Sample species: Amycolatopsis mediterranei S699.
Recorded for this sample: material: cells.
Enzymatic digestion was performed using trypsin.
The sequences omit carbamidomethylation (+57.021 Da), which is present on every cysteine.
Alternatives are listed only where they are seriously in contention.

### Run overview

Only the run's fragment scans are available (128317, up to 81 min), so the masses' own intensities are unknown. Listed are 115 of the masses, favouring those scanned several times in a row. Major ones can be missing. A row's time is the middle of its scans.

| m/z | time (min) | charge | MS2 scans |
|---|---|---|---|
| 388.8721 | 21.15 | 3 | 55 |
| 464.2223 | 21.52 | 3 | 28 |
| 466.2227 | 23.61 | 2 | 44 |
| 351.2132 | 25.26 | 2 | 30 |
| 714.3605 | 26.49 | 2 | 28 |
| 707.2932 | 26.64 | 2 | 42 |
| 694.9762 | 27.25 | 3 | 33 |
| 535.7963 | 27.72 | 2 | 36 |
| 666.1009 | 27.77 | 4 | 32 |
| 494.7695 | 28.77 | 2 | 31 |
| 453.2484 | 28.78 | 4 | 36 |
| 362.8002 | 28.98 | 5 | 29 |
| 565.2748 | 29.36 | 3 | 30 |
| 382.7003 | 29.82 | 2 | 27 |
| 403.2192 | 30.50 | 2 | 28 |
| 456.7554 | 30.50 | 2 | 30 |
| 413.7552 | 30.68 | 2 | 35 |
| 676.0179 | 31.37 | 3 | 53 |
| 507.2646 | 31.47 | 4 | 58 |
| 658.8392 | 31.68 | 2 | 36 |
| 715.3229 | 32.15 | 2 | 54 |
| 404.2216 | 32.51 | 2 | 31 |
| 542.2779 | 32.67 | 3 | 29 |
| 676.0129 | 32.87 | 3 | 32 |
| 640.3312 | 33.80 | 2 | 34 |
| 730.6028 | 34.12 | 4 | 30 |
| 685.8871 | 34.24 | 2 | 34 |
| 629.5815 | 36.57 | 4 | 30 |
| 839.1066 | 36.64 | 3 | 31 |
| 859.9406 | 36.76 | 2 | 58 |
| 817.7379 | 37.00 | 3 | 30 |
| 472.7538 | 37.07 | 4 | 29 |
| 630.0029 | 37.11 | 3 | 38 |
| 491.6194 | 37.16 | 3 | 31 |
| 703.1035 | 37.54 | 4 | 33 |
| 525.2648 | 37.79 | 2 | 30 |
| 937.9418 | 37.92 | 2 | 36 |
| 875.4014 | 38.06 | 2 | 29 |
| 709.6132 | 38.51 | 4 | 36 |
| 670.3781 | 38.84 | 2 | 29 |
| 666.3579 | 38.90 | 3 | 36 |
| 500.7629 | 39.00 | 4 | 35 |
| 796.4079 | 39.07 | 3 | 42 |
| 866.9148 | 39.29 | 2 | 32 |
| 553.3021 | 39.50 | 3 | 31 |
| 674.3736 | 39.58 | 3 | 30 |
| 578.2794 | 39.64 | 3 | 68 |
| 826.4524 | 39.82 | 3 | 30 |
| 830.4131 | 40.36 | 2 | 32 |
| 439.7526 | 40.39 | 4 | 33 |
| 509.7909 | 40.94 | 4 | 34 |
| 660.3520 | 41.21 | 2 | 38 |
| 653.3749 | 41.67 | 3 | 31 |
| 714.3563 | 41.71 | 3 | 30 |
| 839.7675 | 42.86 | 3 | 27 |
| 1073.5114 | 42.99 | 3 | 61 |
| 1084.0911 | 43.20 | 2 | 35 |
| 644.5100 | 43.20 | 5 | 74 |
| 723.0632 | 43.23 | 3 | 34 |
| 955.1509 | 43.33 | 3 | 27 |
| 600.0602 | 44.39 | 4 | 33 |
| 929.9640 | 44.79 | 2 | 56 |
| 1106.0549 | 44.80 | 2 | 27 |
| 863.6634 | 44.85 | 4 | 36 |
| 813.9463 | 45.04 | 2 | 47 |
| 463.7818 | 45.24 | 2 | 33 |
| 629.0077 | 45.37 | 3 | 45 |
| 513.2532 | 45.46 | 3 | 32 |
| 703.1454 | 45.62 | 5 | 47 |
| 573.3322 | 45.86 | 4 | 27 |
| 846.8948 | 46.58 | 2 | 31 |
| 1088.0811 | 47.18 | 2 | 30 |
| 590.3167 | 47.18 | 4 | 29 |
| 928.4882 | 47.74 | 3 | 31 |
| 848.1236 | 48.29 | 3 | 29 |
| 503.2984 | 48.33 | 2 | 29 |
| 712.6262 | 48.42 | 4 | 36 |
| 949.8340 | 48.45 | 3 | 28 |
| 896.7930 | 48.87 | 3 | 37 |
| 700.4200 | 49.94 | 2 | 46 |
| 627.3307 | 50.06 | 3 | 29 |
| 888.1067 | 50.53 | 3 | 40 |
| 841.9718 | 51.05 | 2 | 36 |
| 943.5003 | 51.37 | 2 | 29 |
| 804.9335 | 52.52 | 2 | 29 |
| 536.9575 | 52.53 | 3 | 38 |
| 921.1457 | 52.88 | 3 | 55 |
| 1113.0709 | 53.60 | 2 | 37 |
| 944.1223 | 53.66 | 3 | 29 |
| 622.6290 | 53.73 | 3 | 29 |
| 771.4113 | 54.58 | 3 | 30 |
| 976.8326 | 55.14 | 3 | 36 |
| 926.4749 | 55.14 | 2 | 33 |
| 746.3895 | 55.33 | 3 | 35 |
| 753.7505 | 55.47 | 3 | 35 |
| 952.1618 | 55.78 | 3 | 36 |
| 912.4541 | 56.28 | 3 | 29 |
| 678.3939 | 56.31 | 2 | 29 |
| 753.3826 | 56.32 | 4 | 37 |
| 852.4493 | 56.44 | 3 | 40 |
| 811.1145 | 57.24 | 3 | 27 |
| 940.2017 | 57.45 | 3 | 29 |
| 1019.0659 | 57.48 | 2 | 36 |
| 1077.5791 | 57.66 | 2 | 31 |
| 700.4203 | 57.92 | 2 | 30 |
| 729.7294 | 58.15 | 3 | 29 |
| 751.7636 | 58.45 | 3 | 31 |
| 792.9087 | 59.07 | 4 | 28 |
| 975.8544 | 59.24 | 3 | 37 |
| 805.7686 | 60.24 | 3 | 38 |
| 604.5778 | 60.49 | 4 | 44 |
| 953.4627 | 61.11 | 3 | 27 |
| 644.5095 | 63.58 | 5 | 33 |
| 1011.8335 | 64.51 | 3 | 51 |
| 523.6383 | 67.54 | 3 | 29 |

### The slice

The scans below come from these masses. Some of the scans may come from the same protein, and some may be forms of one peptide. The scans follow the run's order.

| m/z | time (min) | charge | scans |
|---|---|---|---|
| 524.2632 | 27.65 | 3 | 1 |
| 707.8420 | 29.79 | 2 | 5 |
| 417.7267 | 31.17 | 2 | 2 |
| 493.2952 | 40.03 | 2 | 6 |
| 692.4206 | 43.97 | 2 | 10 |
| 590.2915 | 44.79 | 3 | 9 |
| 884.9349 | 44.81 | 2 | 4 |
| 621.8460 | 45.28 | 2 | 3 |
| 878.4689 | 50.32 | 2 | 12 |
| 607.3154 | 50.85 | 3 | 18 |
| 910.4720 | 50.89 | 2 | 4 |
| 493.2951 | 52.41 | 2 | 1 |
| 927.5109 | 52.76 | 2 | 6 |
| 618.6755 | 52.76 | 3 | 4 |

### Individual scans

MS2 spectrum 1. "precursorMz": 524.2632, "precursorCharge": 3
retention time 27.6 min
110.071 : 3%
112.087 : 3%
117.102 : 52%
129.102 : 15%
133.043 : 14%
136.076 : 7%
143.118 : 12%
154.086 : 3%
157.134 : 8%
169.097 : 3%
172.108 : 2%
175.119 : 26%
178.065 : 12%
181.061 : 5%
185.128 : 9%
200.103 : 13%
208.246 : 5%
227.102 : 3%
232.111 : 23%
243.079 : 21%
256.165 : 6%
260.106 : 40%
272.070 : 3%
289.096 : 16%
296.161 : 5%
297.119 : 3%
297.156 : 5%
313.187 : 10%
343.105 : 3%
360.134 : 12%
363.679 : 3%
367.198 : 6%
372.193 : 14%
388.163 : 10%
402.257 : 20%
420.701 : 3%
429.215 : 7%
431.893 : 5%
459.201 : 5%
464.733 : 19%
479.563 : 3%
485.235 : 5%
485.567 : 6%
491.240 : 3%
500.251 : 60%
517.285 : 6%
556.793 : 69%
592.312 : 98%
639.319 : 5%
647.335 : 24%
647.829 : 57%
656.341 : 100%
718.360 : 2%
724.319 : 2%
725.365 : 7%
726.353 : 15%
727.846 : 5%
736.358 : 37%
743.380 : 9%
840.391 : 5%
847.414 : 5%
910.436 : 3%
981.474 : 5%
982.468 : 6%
Labelled peaks: 175.119 (y1 +R), 402.257 (y3 +AR), 517.285 (y4 +D), 743.380 (y6 +PE), 372.193 (y6^2), 429.215 (y7^2 +N), 464.733 (y8^2 +A), 500.251 (y9^2 +A), 556.793 (y10^2 +I), 592.312 (y11^2 +A), 656.341 (y12^2 +Q), 736.358 (y13^2 +C), 491.240 (y13^3), 260.106 (b2 +VC), 388.163 (b3 +Q), 459.201 (b4 +A), 725.365 (y6-H2O), 726.353 (y6-NH3), 363.679 (y6-NH3^2), 840.391 (y7-NH3), 420.701 (y7-NH3^2), 982.468 (y9-NH3), 647.335 (y12-H2O^2), 647.829 (y12-NH3^2), 727.846 (y13-NH3^2), 232.111 (a2), 157.134 (AI-CO internal), 172.108 (QA-CO internal), 185.128 (AI internal), 200.103 (QA internal), 227.102 (PE internal), 256.165 (AIA internal), 289.096 (CQ internal), 313.187 (QAI internal), 360.134 (CQA internal), 112.087 (imm(R-NH3)), 133.043 (imm(C(cam)))
Candidates, best first:
#1 VCQAIAANPEDARR - near certain
Source protein: Malic enzyme (RAM_43745, A0A9R0UDR4)

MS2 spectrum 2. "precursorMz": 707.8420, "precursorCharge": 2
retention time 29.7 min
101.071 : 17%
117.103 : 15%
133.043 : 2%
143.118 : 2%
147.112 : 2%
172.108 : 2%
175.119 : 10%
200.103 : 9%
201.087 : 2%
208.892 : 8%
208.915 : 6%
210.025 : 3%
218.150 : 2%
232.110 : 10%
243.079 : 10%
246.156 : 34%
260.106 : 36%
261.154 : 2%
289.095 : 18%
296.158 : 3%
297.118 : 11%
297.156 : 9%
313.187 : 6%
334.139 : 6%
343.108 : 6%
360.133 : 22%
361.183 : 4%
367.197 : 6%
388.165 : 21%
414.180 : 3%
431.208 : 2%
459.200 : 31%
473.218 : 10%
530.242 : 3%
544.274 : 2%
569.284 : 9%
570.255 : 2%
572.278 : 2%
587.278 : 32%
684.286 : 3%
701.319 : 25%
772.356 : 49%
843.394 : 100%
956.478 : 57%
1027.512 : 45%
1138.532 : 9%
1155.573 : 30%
Relative to scan 1, this peptide measures about 156.10 Da lighter. The peaks in common include that scan's b2, b3, b4 and y1. Moved by the same mass: that scan's y3 to 246.156 (y2 here), y4 to 361.183 (y3 here), y6 to 587.278 (y5 here).
Labelled peaks: 175.119 (y1 +R), 246.156 (y2 +A), 361.183 (y3 +D), 587.278 (y5 +PE), 701.319 (y6 +N), 772.356 (y7 +A), 843.394 (y8 +A), 956.478 (y9 +I), 1027.512 (y10 +A), 1155.573 (y11 +Q), 260.106 (b2 +VC), 388.165 (b3 +Q), 459.200 (b4 +A), 570.255 (y5-NH3), 569.284 (y11-H2O^2), 232.110 (a2), 431.208 (a4), 172.108 (QA-CO internal), 200.103 (QA internal), 289.095 (CQ internal), 313.187 (QAI internal), 360.133 (CQA internal), 473.218 (CQAI internal), 101.071 (imm(Q)), 133.043 (imm(C(cam)))
Candidates, best first:
#1 VCQAIAANPEDAR - near certain
Source protein: Malic enzyme (RAM_43745, A0A9R0UDR4)

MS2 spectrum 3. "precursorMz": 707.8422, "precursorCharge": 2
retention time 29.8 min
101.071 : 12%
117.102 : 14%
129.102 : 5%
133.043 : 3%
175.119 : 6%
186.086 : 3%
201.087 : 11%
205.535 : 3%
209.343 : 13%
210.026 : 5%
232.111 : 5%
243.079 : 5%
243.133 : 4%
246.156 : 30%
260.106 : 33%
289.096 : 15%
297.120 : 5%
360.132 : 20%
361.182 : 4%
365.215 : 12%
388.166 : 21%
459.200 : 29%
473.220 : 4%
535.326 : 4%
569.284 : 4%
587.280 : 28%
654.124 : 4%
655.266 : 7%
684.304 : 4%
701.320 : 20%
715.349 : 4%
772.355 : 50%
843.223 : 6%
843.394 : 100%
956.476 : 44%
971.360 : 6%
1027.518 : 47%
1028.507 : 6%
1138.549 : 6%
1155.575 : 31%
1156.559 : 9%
The same precursor as scan 2 and at about the same time. Shared peaks include that scan's y3, y5, y6, y7, y8, y9, y10 and y11.
Labelled peaks: 175.119 (y1 +R), 246.156 (y2 +A), 361.182 (y3 +D), 587.280 (y5 +PE), 701.320 (y6 +N), 772.355 (y7 +A), 843.394 (y8 +A), 956.476 (y9 +I), 1027.518 (y10 +A), 1155.575 (y11 +Q), 260.106 (b2 +VC), 388.166 (b3 +Q), 459.200 (b4 +A), 1138.549 (y11-NH3), 569.284 (y11-H2O^2), 232.111 (a2), 186.086 (AN internal), 289.096 (CQ internal), 360.132 (CQA internal), 473.220 (CQAI internal), 101.071 (imm(Q)), 133.043 (imm(C(cam)))
Candidates, best first:
#1 VCQAIAANPEDAR - near certain
Source protein: Malic enzyme (RAM_43745, A0A9R0UDR4)

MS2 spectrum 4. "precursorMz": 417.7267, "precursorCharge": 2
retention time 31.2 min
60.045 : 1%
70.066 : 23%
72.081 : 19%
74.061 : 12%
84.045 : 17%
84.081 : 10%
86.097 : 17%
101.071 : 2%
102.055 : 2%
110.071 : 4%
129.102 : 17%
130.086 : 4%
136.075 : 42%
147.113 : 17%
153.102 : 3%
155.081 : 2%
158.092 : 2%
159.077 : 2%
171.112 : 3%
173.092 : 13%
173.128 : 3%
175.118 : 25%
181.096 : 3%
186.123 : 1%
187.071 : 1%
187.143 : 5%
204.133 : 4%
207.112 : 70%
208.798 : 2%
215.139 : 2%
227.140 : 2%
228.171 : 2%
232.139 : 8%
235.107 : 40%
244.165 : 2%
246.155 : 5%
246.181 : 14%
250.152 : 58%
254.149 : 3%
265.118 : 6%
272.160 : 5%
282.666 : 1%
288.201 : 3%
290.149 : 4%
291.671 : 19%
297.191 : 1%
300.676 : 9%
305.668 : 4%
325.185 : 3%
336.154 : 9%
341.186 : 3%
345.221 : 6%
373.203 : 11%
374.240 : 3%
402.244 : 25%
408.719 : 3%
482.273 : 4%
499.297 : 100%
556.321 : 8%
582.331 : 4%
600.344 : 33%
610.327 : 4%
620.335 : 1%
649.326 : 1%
Labelled peaks: 175.118 (y1 +R), 246.155 (y2 +A), 345.221 (y3 +V), 402.244 (y4 +G), 499.297 (y5 +P), 250.152 (y5^2), 600.344 (y6 +T), 300.676 (y6^2), 235.107 (b2 +AY), 336.154 (b3 +T), 158.092 (y1-NH3), 482.273 (y5-NH3), 582.331 (y6-H2O), 291.671 (y6-H2O^2), 373.203 (y7-H2O^2), 207.112 (a2), 408.719 (p-H2O^2), 155.081 (PG internal), 171.112 (VA internal), 254.149 (PGV internal), 265.118 (YT internal), 325.185 (PGVA internal), 70.066 (imm(P)), 72.081 (imm(V)), 74.061 (imm(T)), 136.075 (imm(Y))
Candidates, best first:
#1 AYTPGVAR - near certain
Source protein: Malic enzyme (RAM_43745, A0A9R0UDR4)

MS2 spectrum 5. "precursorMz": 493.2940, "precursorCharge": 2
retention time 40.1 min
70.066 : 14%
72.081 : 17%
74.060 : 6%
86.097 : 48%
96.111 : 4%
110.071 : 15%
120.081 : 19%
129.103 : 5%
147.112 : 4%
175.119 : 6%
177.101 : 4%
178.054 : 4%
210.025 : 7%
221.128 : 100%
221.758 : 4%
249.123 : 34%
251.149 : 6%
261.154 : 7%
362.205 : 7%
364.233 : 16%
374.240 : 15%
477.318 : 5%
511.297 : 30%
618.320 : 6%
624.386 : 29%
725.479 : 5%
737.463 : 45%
Labelled peaks: 147.112 (y1 +K), 261.154 (y3 +GG), 374.240 (y4 +L), 511.297 (y5 +H), 624.386 (y6 +I), 737.463 (y7 +L), 249.123 (b2 +TF), 362.205 (b3 +L), 129.103 (y1-H2O), 74.060 (a1), 221.128 (a2), 251.149 (IH internal), 364.233 (LIH internal), 477.318 (LIHL internal), 86.097 (imm(L/I)), 110.071 (imm(H)), 120.081 (imm(F))
Candidates, best first:
#1 TFLIHLGGK - near certain
Source protein: Malic enzyme (RAM_43745, A0A9R0UDR4)

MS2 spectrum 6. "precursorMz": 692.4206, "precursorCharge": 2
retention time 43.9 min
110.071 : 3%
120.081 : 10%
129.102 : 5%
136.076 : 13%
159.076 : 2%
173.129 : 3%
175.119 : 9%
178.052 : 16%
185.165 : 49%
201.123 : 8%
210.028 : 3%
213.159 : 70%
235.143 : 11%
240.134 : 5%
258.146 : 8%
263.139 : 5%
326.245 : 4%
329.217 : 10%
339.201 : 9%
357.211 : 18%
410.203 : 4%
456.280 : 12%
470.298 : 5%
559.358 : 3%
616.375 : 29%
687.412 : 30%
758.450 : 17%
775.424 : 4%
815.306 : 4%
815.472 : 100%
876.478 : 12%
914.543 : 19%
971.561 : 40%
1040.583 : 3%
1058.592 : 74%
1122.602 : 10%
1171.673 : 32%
Labelled peaks: 175.119 (y1 +R), 559.358 (y5), 616.375 (y6 +G), 687.412 (y7 +A), 758.450 (y8 +A), 815.472 (y9 +G), 914.543 (y10 +V), 971.561 (y11 +G), 1058.592 (y12 +S), 1171.673 (y13 +I), 213.159 (b2 +IV), 326.245 (b3 +I), 470.298 (b5 +SG), 1040.583 (y12-H2O), 185.165 (a2), 159.076 (SA internal), 173.129 (IS-CO internal), 201.123 (IS internal), 240.134 (ISG-H2O internal), 258.146 (ISG internal), 357.211 (VISG internal)
Candidates, best first:
#1 IVISGVGAAGSAIIR - near certain
Source protein: Malic enzyme (RAM_43745, A0A9R0UDR4)

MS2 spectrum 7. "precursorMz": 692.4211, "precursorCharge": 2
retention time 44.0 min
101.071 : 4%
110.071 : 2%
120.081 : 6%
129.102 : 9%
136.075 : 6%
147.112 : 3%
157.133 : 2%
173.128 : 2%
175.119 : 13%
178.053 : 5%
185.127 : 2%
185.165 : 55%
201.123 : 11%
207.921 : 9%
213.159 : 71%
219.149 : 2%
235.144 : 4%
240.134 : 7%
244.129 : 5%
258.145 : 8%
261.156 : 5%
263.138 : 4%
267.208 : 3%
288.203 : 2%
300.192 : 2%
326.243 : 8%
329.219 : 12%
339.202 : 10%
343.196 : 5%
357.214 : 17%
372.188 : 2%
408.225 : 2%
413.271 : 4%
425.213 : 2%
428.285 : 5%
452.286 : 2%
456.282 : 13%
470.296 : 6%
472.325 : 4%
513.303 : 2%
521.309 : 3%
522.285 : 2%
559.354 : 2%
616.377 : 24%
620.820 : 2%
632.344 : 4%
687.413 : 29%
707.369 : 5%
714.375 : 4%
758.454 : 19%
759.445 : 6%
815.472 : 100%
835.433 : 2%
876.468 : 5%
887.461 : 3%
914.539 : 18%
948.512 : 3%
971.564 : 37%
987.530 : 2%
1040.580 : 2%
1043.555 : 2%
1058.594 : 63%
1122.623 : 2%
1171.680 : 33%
The same precursor as scan 6 and at about the same time. Shared peaks include scan 6's y6, y7, y8, y9, y10, y11, y12 and y13.
Labelled peaks: 175.119 (y1 +R), 288.203 (y2 +I), 472.325 (y4 +AI), 559.354 (y5 +S), 616.377 (y6 +G), 687.413 (y7 +A), 758.454 (y8 +A), 815.472 (y9 +G), 914.539 (y10 +V), 971.564 (y11 +G), 1058.594 (y12 +S), 1171.680 (y13 +I), 213.159 (b2 +IV), 326.243 (b3 +I), 413.271 (b4 +S), 470.296 (b5 +G), 1040.580 (y12-H2O), 452.286 (b5-H2O), 185.165 (a2), 157.133 (AI-CO internal), 173.128 (IS-CO internal), 185.127 (AI internal), 201.123 (IS internal), 240.134 (ISG-H2O internal), 244.129 (SGV internal), 258.145 (ISG internal), 300.192 (VIS internal), 357.214 (VISG internal)
Candidates, best first:
#1 IVISGVGAAGSAIIR - near certain
Source protein: Malic enzyme (RAM_43745, A0A9R0UDR4)

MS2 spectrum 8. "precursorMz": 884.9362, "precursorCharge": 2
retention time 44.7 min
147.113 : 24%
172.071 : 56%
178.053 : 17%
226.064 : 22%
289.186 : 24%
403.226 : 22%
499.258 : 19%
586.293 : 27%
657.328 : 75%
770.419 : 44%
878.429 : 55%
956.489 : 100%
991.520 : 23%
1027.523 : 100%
Labelled peaks: 147.113 (y1 +K), 499.258 (y4 +HTN), 586.293 (y5 +S), 657.328 (y6 +A), 770.419 (y7 +I), 956.489 (y8 +W), 1027.523 (y9 +A), 172.071 (b2 +GN)
Candidates, best first:
#1 GNLDDNLAWIASHTNK - near certain
Source protein: Malic enzyme (RAM_43745, A0A9R0UDR4)

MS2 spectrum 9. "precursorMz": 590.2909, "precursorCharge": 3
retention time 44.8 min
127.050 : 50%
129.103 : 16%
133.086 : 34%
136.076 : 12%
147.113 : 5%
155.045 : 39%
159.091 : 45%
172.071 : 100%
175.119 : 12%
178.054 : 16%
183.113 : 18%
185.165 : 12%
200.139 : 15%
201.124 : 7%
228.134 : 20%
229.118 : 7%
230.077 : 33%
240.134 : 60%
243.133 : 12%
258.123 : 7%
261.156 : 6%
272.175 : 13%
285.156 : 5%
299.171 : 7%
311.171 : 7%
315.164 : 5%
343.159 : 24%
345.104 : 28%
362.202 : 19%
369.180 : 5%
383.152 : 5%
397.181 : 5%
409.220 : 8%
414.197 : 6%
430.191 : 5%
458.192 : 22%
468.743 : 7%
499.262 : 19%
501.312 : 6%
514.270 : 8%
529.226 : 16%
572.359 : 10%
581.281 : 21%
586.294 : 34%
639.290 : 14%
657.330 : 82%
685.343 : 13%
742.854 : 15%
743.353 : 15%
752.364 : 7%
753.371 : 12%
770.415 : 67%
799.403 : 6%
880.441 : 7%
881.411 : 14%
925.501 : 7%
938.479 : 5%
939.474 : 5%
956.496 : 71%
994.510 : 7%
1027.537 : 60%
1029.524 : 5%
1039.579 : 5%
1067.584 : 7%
Same neutral mass as scan 8, in a different charge state and at about the same time. Recurring here: scan 8's b2, y1, y4, y5, y6, y7, y8 and y9.
Labelled peaks: 147.113 (y1 +K), 261.156 (y2 +N), 362.202 (y3 +T), 499.262 (y4 +H), 586.294 (y5 +S), 657.330 (y6 +A), 770.415 (y7 +I), 956.496 (y8 +W), 1027.537 (y9 +A), 514.270 (y9^2), 685.343 (y12^2 +DNL), 742.854 (y13^2 +D), 799.403 (y14^2 +L), 172.071 (b2 +GN), 285.156 (b3 +L), 129.103 (y1-H2O), 938.479 (y8-H2O), 939.474 (y8-NH3), 155.045 (b2-NH3), 383.152 (b4-NH3), 200.139 (NL-CO internal), 201.124 (LD-CO internal), 228.134 (NL internal), 229.118 (LD internal), 230.077 (DN internal), 258.123 (AW internal), 299.171 (NLA internal), 343.159 (NLD internal), 345.104 (DDN internal), 397.181 (ASHT internal), 409.220 (IASH internal), 414.197 (DNLA internal), 458.192 (NLDD internal), 159.091 (imm(W)), 743.353 (y13^2 isotope)
Candidates, best first:
#1 GNLDDNLAWIASHTNK - near certain
Source protein: Malic enzyme (RAM_43745, A0A9R0UDR4)

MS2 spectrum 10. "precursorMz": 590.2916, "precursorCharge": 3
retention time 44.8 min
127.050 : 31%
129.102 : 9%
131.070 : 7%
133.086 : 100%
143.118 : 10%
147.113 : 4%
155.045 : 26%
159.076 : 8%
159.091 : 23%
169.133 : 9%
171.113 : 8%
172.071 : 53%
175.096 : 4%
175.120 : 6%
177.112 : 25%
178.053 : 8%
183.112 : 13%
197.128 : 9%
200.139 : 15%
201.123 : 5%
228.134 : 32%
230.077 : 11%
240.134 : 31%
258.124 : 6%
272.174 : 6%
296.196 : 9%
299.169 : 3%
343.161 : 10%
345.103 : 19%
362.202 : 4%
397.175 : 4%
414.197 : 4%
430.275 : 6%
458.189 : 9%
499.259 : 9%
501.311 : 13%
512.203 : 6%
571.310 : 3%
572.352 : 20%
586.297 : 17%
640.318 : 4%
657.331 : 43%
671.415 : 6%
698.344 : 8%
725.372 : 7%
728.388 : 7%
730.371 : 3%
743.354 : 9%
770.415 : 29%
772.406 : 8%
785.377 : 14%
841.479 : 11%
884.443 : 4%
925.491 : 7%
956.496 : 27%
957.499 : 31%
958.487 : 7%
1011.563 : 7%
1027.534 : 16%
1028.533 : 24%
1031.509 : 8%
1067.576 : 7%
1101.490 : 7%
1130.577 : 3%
Same precursor as scan 9 and at about the same time. The peaks in common include scan 9's y1, y3, y4, y5, y6, y7, y8 and y9.
Labelled peaks: 147.113 (y1 +K), 362.202 (y3 +TN), 499.259 (y4 +H), 586.297 (y5 +S), 657.331 (y6 +A), 770.415 (y7 +I), 956.496 (y8 +W), 1027.534 (y9 +A), 172.071 (b2 +GN), 129.102 (y1-H2O), 155.045 (b2-NH3), 299.169 (NLA internal), 343.161 (NLD internal), 345.103 (DDN internal), 414.197 (DNLA internal), 458.189 (NLDD internal), 159.091 (imm(W)), 957.499 (y8 isotope)
Candidates, best first:
#1 GNLDDNLAWIASHTNK - near certain
Source protein: Malic enzyme (RAM_43745, A0A9R0UDR4)

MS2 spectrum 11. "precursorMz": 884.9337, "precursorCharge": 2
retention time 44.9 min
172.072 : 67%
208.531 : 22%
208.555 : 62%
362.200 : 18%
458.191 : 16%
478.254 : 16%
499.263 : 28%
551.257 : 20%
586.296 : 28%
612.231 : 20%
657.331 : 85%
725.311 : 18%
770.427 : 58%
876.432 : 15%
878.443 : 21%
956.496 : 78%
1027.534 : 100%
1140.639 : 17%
The same neutral mass as scan 10, at another charge and at about the same time. The peaks in common include scan 10's b2, y3, y4, y5, y6, y8 and y9.
Labelled peaks: 362.200 (y3 +TNK), 499.263 (y4 +H), 586.296 (y5 +S), 657.331 (y6 +A), 956.496 (y8 +WI), 1027.534 (y9 +A), 172.072 (b2 +GN), 612.231 (b6-NH3), 725.311 (b7-NH3), 458.191 (NLDD internal)
Candidates, best first:
#1 GNLDDNLAWIASHTNK - near certain
Source protein: Malic enzyme (RAM_43745, A0A9R0UDR4)

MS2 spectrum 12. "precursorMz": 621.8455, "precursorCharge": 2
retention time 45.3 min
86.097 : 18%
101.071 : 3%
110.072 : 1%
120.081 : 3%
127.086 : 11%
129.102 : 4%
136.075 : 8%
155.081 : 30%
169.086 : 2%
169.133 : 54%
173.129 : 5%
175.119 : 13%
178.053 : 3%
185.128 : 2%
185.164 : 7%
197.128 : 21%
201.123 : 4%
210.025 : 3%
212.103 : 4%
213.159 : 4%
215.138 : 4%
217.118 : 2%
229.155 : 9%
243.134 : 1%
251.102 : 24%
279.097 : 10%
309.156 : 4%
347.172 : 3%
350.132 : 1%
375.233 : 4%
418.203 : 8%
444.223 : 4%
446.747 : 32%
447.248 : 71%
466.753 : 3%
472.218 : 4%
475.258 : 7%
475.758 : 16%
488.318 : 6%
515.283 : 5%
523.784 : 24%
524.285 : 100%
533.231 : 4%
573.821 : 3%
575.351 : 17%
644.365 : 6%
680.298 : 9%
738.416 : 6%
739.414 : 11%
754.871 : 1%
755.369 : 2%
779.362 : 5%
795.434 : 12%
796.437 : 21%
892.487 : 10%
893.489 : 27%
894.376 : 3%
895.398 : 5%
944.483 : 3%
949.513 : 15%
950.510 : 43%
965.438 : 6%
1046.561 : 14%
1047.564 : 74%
Labelled peaks: 175.119 (y1 +R), 375.233 (y3 +TV), 488.318 (y4 +I), 575.351 (y5 +S), 738.416 (y6 +Y), 795.434 (y7 +G), 892.487 (y8 +P), 446.747 (y8^2), 949.513 (y9 +G), 475.258 (y9^2), 1046.561 (y10 +P), 523.784 (y10^2), 197.128 (b2 +PV), 755.369 (b8), 169.133 (a2), 212.103 (GPG internal), 309.156 (PGPG internal), 472.218 (PGPGY internal), 86.097 (imm(L/I)), 136.075 (imm(Y))
Candidates, best first:
#1 PVPGPGYSITVR - near certain
Source protein: Malic enzyme (RAM_43745, A0A9R0UDR4)

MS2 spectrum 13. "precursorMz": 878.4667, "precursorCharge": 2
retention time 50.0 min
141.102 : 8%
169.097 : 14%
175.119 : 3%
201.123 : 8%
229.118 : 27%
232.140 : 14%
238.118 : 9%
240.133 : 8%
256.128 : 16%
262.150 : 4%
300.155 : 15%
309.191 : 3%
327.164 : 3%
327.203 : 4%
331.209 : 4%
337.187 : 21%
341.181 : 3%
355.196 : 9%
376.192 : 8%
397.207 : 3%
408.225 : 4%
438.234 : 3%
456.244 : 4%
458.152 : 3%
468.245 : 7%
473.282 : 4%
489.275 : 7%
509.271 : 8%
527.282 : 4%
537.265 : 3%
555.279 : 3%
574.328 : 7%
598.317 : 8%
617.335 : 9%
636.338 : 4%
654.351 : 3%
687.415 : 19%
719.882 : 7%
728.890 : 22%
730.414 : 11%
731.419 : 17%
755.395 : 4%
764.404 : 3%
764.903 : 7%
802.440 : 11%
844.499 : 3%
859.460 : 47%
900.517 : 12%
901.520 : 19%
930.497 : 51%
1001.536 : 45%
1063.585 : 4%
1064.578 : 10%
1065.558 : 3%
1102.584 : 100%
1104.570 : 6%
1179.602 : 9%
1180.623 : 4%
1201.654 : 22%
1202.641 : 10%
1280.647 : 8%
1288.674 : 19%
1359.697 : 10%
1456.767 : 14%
Labelled peaks: 175.119 (y1 +R), 232.140 (y2 +G), 331.209 (y3 +V), 473.282 (y5 +AA), 574.328 (y6 +T), 687.415 (y7 +L), 802.440 (y8 +D), 859.460 (y9 +G), 930.497 (y10 +A), 1001.536 (y11 +A), 1102.584 (y12 +T), 1201.654 (y13 +V), 1288.674 (y14 +S), 1456.767 (y16 +PA), 728.890 (y16^2), 764.404 (y17^2 +A), 229.118 (b2 +VE), 300.155 (b3 +A), 397.207 (b4 +P), 468.245 (b5 +A), 555.279 (b6 +S), 654.351 (b7 +V), 755.395 (b8 +T), 719.882 (y16-H2O^2), 537.265 (b6-H2O), 636.338 (b7-H2O), 201.123 (a2), 527.282 (a6), 141.102 (AP-CO internal), 169.097 (AP internal), 238.118 (PAS-H2O internal), 240.133 (APA internal), 256.128 (PAS internal), 327.164 (APAS internal), 355.196 (PASV internal), 456.244 (PASVT internal)
Candidates, best first:
#1 VEAPASVTAAGDLTAAVGR - near certain
Source protein: Malic enzyme (RAM_43745, A0A9R0UDR4)

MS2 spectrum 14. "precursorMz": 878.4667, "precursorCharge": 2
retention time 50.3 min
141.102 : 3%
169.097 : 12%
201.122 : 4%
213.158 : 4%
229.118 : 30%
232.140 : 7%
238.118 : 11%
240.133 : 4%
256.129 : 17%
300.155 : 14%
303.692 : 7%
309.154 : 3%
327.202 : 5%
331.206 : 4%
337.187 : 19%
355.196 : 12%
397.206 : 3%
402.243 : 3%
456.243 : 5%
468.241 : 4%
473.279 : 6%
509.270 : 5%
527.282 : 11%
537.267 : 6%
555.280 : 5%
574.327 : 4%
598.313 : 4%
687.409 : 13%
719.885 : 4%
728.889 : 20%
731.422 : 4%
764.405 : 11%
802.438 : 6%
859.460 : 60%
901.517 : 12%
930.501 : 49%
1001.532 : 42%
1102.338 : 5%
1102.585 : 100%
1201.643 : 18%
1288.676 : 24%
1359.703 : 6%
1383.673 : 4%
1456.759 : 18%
Same precursor as scan 13 and at about the same time. The peaks in common include that scan's y10, y11, y12, y13, y14, y16, y16^2 and y17^2.
Labelled peaks: 232.140 (y2 +GR), 331.206 (y3 +V), 402.243 (y4 +A), 473.279 (y5 +A), 574.327 (y6 +T), 687.409 (y7 +L), 802.438 (y8 +D), 859.460 (y9 +G), 930.501 (y10 +A), 1001.532 (y11 +A), 1102.585 (y12 +T), 1201.643 (y13 +V), 1288.676 (y14 +S), 1359.703 (y15 +A), 1456.759 (y16 +P), 728.889 (y16^2), 764.405 (y17^2 +A), 229.118 (b2 +VE), 300.155 (b3 +A), 397.206 (b4 +P), 468.241 (b5 +A), 555.280 (b6 +S), 719.885 (y16-H2O^2), 537.267 (b6-H2O), 201.122 (a2), 527.282 (a6), 141.102 (AP-CO internal), 169.097 (AP internal), 238.118 (PAS-H2O internal), 240.133 (APA internal), 256.129 (PAS internal), 355.196 (PASV internal), 456.243 (PASVT internal)
Candidates, best first:
#1 VEAPASVTAAGDLTAAVGR - near certain
Source protein: Malic enzyme (RAM_43745, A0A9R0UDR4)

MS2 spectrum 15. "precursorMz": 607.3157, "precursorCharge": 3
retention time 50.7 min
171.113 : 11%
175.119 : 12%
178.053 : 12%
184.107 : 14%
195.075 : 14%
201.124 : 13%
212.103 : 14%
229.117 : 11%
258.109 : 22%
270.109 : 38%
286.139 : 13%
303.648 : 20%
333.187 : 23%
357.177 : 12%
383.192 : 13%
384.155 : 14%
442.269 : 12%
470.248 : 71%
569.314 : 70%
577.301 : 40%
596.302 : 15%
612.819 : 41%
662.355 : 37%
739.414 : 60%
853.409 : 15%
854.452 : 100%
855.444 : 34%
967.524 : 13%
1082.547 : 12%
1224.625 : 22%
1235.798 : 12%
Labelled peaks: 175.119 (y1 +R), 333.187 (y3 +SA), 470.248 (y4 +H), 569.314 (y5 +V), 739.414 (y7 +GI), 854.452 (y8 +D), 967.524 (y9 +I), 1082.547 (y10 +D), 577.301 (y11^2 +A), 1224.625 (y12 +A), 612.819 (y12^2), 662.355 (y13^2 +V), 212.103 (b2 +NP), 384.155 (b4 +GD), 596.302 (b6 +IV), 853.409 (b9 +AAD), 195.075 (b2-NH3), 184.107 (a2), 171.113 (VA internal), 201.124 (DI-CO internal), 229.117 (DI internal), 258.109 (AAD internal), 270.109 (PGD internal), 286.139 (GDI internal), 357.177 (VAAD internal), 383.192 (PGDI internal)
Candidates, best first:
#1 NPGDIVAADIDGIVHSAR - near certain
Source protein: Malic enzyme (RAM_43745, A0A9R0UDR4)

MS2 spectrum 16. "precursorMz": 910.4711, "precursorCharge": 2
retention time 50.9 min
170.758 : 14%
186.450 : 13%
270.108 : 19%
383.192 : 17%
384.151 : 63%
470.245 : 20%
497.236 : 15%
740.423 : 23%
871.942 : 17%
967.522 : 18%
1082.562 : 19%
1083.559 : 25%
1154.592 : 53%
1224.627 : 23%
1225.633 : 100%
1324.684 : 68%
Same neutral mass as scan 15, in a different charge state and at about the same time. The peaks in common include that scan's b4, y4, y9, y10 and y12.
Labelled peaks: 470.245 (y4), 967.522 (y9), 1082.562 (y10 +D), 1224.627 (y12 +AA), 384.151 (b4), 497.236 (b5 +I), 270.108 (PGD internal), 383.192 (PGDI internal), 1083.559 (y10 isotope)
Candidates, best first:
#1 NPGDIVAADIDGIVHSAR - very likely
Source protein: Malic enzyme (RAM_43745, A0A9R0UDR4)

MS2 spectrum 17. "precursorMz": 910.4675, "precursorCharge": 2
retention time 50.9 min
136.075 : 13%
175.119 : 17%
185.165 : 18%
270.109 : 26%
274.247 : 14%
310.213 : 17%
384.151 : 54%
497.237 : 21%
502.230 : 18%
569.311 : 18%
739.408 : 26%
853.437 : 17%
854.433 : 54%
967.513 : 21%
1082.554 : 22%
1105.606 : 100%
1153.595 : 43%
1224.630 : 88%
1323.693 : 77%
The same neutral mass as scan 15, in a different charge state and at about the same time. Recurring here: scan 15's b4, y1, y5, y7, y8, y9, y10 and y12.
Labelled peaks: 175.119 (y1 +R), 569.311 (y5), 739.408 (y7 +GI), 854.433 (y8 +D), 967.513 (y9 +I), 1082.554 (y10 +D), 1153.595 (y11 +A), 1224.630 (y12 +A), 1323.693 (y13 +V), 853.437 (y17^2), 384.151 (b4), 497.237 (b5 +I), 270.109 (PGD internal)
Candidates, best first:
#1 NPGDIVAADIDGIVHSAR - near certain
Source protein: Malic enzyme (RAM_43745, A0A9R0UDR4)

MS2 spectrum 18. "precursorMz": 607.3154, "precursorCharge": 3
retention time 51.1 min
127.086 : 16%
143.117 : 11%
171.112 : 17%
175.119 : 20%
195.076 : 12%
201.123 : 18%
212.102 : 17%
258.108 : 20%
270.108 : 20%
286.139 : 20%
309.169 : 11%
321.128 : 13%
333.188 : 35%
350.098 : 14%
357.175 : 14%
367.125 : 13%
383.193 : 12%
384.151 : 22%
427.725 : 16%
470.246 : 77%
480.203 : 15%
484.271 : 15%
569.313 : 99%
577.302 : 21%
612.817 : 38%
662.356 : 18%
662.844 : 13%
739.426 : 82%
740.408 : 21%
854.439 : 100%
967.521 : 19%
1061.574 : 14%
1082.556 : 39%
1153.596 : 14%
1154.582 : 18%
The same precursor as scan 15 and at about the same time. Recurring here: scan 15's y5, y7, y8, y9, y10, y11^2, y12^2 and y13^2.
Labelled peaks: 175.119 (y1 +R), 333.188 (y3 +SA), 470.246 (y4 +H), 569.313 (y5 +V), 739.426 (y7 +GI), 854.439 (y8 +D), 427.725 (y8^2), 967.521 (y9 +I), 484.271 (y9^2), 1082.556 (y10 +D), 1153.596 (y11 +A), 577.302 (y11^2), 612.817 (y12^2 +A), 662.356 (y13^2 +V), 212.102 (b2 +NP), 384.151 (b4 +GD), 195.076 (b2-NH3), 367.125 (b4-NH3), 480.203 (b5-NH3), 143.117 (VA-CO internal), 171.112 (VA internal), 258.108 (AAD internal), 270.108 (PGD internal), 286.139 (GDI internal), 357.175 (VAAD internal), 383.193 (PGDI internal)
Candidates, best first:
#1 NPGDIVAADIDGIVHSAR - near certain
Source protein: Malic enzyme (RAM_43745, A0A9R0UDR4)

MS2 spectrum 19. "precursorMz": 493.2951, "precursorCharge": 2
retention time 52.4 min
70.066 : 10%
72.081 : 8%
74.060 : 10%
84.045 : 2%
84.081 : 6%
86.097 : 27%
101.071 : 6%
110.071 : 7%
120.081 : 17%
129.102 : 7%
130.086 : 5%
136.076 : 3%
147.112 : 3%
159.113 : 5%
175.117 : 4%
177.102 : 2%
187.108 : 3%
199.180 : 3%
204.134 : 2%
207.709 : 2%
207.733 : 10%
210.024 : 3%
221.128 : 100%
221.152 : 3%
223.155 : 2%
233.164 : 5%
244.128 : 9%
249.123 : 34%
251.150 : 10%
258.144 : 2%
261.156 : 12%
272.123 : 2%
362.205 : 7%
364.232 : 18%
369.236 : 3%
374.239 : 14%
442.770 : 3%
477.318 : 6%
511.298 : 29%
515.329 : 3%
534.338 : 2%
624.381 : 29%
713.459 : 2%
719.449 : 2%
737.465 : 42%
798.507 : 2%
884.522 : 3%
The same precursor as scan 5, but 12 min later. The peaks in common include that scan's b2, b3, y1, y3, y4, y5, y6 and y7.
Labelled peaks: 147.112 (y1 +K), 204.134 (y2 +G), 261.156 (y3 +G), 374.239 (y4 +L), 511.298 (y5 +H), 624.381 (y6 +I), 737.465 (y7 +L), 369.236 (y7^2), 442.770 (y8^2 +F), 249.123 (b2 +TF), 362.205 (b3 +L), 129.102 (y1-H2O), 130.086 (y1-NH3), 187.108 (y2-NH3), 244.128 (y3-NH3), 74.060 (a1), 221.128 (a2), 223.155 (IH-CO internal), 251.150 (IH internal), 364.232 (LIH internal), 477.318 (LIHL internal), 84.081 (imm(K-NH3)), 86.097 (imm(L/I)), 110.071 (imm(H)), 120.081 (imm(F))
Candidates, best first:
#1 TFLIHLGGK - near certain
Source protein: Malic enzyme (RAM_43745, A0A9R0UDR4)

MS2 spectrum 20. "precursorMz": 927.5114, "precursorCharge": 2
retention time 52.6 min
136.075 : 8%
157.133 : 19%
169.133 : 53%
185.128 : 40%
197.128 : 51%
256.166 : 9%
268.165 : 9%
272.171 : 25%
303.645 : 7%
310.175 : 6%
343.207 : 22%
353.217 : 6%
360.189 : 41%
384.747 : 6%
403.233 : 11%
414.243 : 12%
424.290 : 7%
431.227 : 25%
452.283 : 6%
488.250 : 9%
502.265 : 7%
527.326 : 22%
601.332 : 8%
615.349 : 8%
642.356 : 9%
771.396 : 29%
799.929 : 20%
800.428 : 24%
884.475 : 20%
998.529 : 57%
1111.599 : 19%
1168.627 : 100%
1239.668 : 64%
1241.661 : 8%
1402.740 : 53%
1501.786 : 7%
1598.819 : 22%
Labelled peaks: 272.171 (y2 +PR), 343.207 (y3 +A), 414.243 (y4 +A), 527.326 (y5 +I), 642.356 (y6 +D), 771.396 (y7 +E), 884.475 (y8 +L), 998.529 (y9 +N), 1111.599 (y10 +I), 1168.627 (y11 +G), 1239.668 (y12 +A), 1402.740 (y13 +Y), 1501.786 (y14 +V), 799.929 (y15^2 +P), 185.128 (b2 +AL), 256.166 (b3 +A), 353.217 (b4 +P), 452.283 (b5 +V), 615.349 (b6 +Y), 157.133 (a2), 424.290 (a5), 169.133 (PV-CO internal), 197.128 (PV internal), 268.165 (APV internal), 360.189 (PVY internal), 431.227 (APVY internal), 488.250 (PVYAG internal), 601.332 (PVYAGI internal), 136.075 (imm(Y)), 800.428 (y15^2 isotope)
Candidates, best first:
#1 ALAPVYAGINLEDIAAPR - near certain
Source protein: Malic enzyme (RAM_43745, A0A9R0UDR4)

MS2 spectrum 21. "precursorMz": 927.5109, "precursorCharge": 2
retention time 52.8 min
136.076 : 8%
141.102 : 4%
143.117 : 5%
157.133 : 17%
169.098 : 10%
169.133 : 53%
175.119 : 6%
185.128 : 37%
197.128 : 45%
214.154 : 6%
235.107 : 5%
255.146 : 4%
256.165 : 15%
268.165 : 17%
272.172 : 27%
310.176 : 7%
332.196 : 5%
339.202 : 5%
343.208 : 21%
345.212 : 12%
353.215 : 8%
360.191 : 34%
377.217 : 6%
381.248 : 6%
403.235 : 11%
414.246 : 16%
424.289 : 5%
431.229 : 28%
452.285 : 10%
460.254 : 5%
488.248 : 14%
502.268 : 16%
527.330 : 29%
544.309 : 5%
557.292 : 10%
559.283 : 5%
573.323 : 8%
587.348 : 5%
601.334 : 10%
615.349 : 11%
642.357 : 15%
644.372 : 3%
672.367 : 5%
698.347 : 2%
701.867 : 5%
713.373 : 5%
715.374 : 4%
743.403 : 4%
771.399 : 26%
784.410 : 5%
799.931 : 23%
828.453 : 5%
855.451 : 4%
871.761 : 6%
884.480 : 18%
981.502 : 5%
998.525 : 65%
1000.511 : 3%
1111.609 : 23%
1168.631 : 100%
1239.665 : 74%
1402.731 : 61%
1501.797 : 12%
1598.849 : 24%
Same precursor as scan 20 and at about the same time. Recurring here: that scan's y8, y9, y10, y11, y12, y13, y14 and y15^2.
Labelled peaks: 175.119 (y1 +R), 272.172 (y2 +P), 343.208 (y3 +A), 414.246 (y4 +A), 527.330 (y5 +I), 642.357 (y6 +D), 771.399 (y7 +E), 884.480 (y8 +L), 998.525 (y9 +N), 1111.609 (y10 +I), 1168.631 (y11 +G), 1239.665 (y12 +A), 1402.731 (y13 +Y), 701.867 (y13^2), 1501.797 (y14 +V), 1598.849 (y15 +P), 799.931 (y15^2), 185.128 (b2 +AL), 256.165 (b3 +A), 353.215 (b4 +P), 452.285 (b5 +V), 615.349 (b6 +Y), 743.403 (b8 +AG), 255.146 (y2-NH3), 981.502 (y9-NH3), 157.133 (a2), 424.289 (a5), 141.102 (AP-CO internal), 169.098 (AP internal), 169.133 (PV-CO internal), 197.128 (PV internal), 235.107 (YA internal), 268.165 (APV internal), 360.191 (PVY internal), 381.248 (LAPV internal), 431.229 (APVY internal), 488.248 (PVYAG internal), 601.334 (PVYAGI internal), 136.076 (imm(Y))
Candidates, best first:
#1 ALAPVYAGINLEDIAAPR - near certain
Source protein: Malic enzyme (RAM_43745, A0A9R0UDR4)

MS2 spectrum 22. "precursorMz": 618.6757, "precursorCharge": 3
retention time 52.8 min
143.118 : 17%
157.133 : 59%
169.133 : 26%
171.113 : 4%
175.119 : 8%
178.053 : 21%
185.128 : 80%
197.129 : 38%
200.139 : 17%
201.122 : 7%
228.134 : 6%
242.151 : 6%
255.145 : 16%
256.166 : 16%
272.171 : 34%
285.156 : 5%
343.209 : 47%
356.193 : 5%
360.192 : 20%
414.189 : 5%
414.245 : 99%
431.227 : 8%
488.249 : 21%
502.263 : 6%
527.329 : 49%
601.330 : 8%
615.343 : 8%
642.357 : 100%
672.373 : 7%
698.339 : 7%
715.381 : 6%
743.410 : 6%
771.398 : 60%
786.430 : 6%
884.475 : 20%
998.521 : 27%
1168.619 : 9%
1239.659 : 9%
The same neutral mass as scan 21, in a different charge state and at about the same time. The peaks in common include that scan's y4, y5, y6, y7, y8, y9, y11 and y12.
Labelled peaks: 175.119 (y1 +R), 272.171 (y2 +P), 343.209 (y3 +A), 414.245 (y4 +A), 527.329 (y5 +I), 642.357 (y6 +D), 771.398 (y7 +E), 884.475 (y8 +L), 998.521 (y9 +N), 1168.619 (y11 +GI), 1239.659 (y12 +A), 185.128 (b2 +AL), 256.166 (b3 +A), 615.343 (b6 +PVY), 743.410 (b8 +AG), 255.145 (y2-NH3), 157.133 (a2), 143.118 (GI-CO internal), 169.133 (PV-CO internal), 171.113 (GI internal), 197.129 (PV internal), 200.139 (IN-CO internal), 228.134 (IN internal), 242.151 (AGI internal), 285.156 (GIN internal), 356.193 (AGIN internal), 360.192 (PVY internal), 431.227 (APVY internal), 488.249 (PVYAG internal), 601.330 (PVYAGI internal)
Candidates, best first:
#1 ALAPVYAGINLEDIAAPR - near certain
Source protein: Malic enzyme (RAM_43745, A0A9R0UDR4)

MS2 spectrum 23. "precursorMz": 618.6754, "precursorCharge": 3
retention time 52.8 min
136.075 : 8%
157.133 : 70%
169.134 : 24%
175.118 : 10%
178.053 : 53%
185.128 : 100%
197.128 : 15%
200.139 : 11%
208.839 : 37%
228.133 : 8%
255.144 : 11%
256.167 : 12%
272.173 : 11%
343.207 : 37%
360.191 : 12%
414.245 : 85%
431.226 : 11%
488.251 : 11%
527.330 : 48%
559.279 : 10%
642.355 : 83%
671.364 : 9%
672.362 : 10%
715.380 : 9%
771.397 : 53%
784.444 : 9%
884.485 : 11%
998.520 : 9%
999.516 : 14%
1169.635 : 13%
The same precursor as scan 22 and at about the same time. Recurring here: that scan's y2, y3, y4, y5, y6, y7, y8 and y9.
Labelled peaks: 175.118 (y1 +R), 272.173 (y2 +P), 343.207 (y3 +A), 414.245 (y4 +A), 527.330 (y5 +I), 642.355 (y6 +D), 771.397 (y7 +E), 884.485 (y8 +L), 998.520 (y9 +N), 185.128 (b2 +AL), 256.167 (b3 +A), 255.144 (y2-NH3), 157.133 (a2), 169.134 (PV-CO internal), 197.128 (PV internal), 200.139 (IN-CO internal), 228.133 (IN internal), 360.191 (PVY internal), 431.226 (APVY internal), 488.251 (PVYAG internal), 136.075 (imm(Y))
Candidates, best first:
#1 ALAPVYAGINLEDIAAPR - near certain
Source protein: Malic enzyme (RAM_43745, A0A9R0UDR4)

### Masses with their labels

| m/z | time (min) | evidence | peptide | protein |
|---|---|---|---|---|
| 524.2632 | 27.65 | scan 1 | VCQAIAANPEDARR | Malic enzyme (A0A9R0UDR4) |
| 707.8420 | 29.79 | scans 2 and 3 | VCQAIAANPEDAR | Malic enzyme (A0A9R0UDR4) |
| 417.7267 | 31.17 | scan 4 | AYTPGVAR | Malic enzyme (A0A9R0UDR4) |
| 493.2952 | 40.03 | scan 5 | TFLIHLGGK | Malic enzyme (A0A9R0UDR4) |
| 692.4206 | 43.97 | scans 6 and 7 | IVISGVGAAGSAIIR | Malic enzyme (A0A9R0UDR4) |
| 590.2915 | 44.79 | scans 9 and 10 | GNLDDNLAWIASHTNK | Malic enzyme (A0A9R0UDR4) |
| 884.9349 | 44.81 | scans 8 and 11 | GNLDDNLAWIASHTNK | Malic enzyme (A0A9R0UDR4) |
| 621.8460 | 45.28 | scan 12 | PVPGPGYSITVR | Malic enzyme (A0A9R0UDR4) |
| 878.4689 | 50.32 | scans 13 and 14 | VEAPASVTAAGDLTAAVGR | Malic enzyme (A0A9R0UDR4) |
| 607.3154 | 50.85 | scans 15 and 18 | NPGDIVAADIDGIVHSAR | Malic enzyme (A0A9R0UDR4) |
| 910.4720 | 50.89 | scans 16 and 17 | NPGDIVAADIDGIVHSAR | Malic enzyme (A0A9R0UDR4) |
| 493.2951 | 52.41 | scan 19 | TFLIHLGGK | Malic enzyme (A0A9R0UDR4) |
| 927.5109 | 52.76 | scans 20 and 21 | ALAPVYAGINLEDIAAPR | Malic enzyme (A0A9R0UDR4) |
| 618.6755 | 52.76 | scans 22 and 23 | ALAPVYAGINLEDIAAPR | Malic enzyme (A0A9R0UDR4) |

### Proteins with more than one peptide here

- Scans 1, 2, 3, 4, 5, 6, 7, 8, 9, 10, 11, 12, 13, 14, 15, 16, 17, 18, 19, 20, 21, 22 and 23: 10 peptides of Malic enzyme (RAM_43745, A0A9R0UDR4). These scans cover residues 2-32, 86-94, 112-133, 199-216, 264-278 and 284-317 of its 462 residues.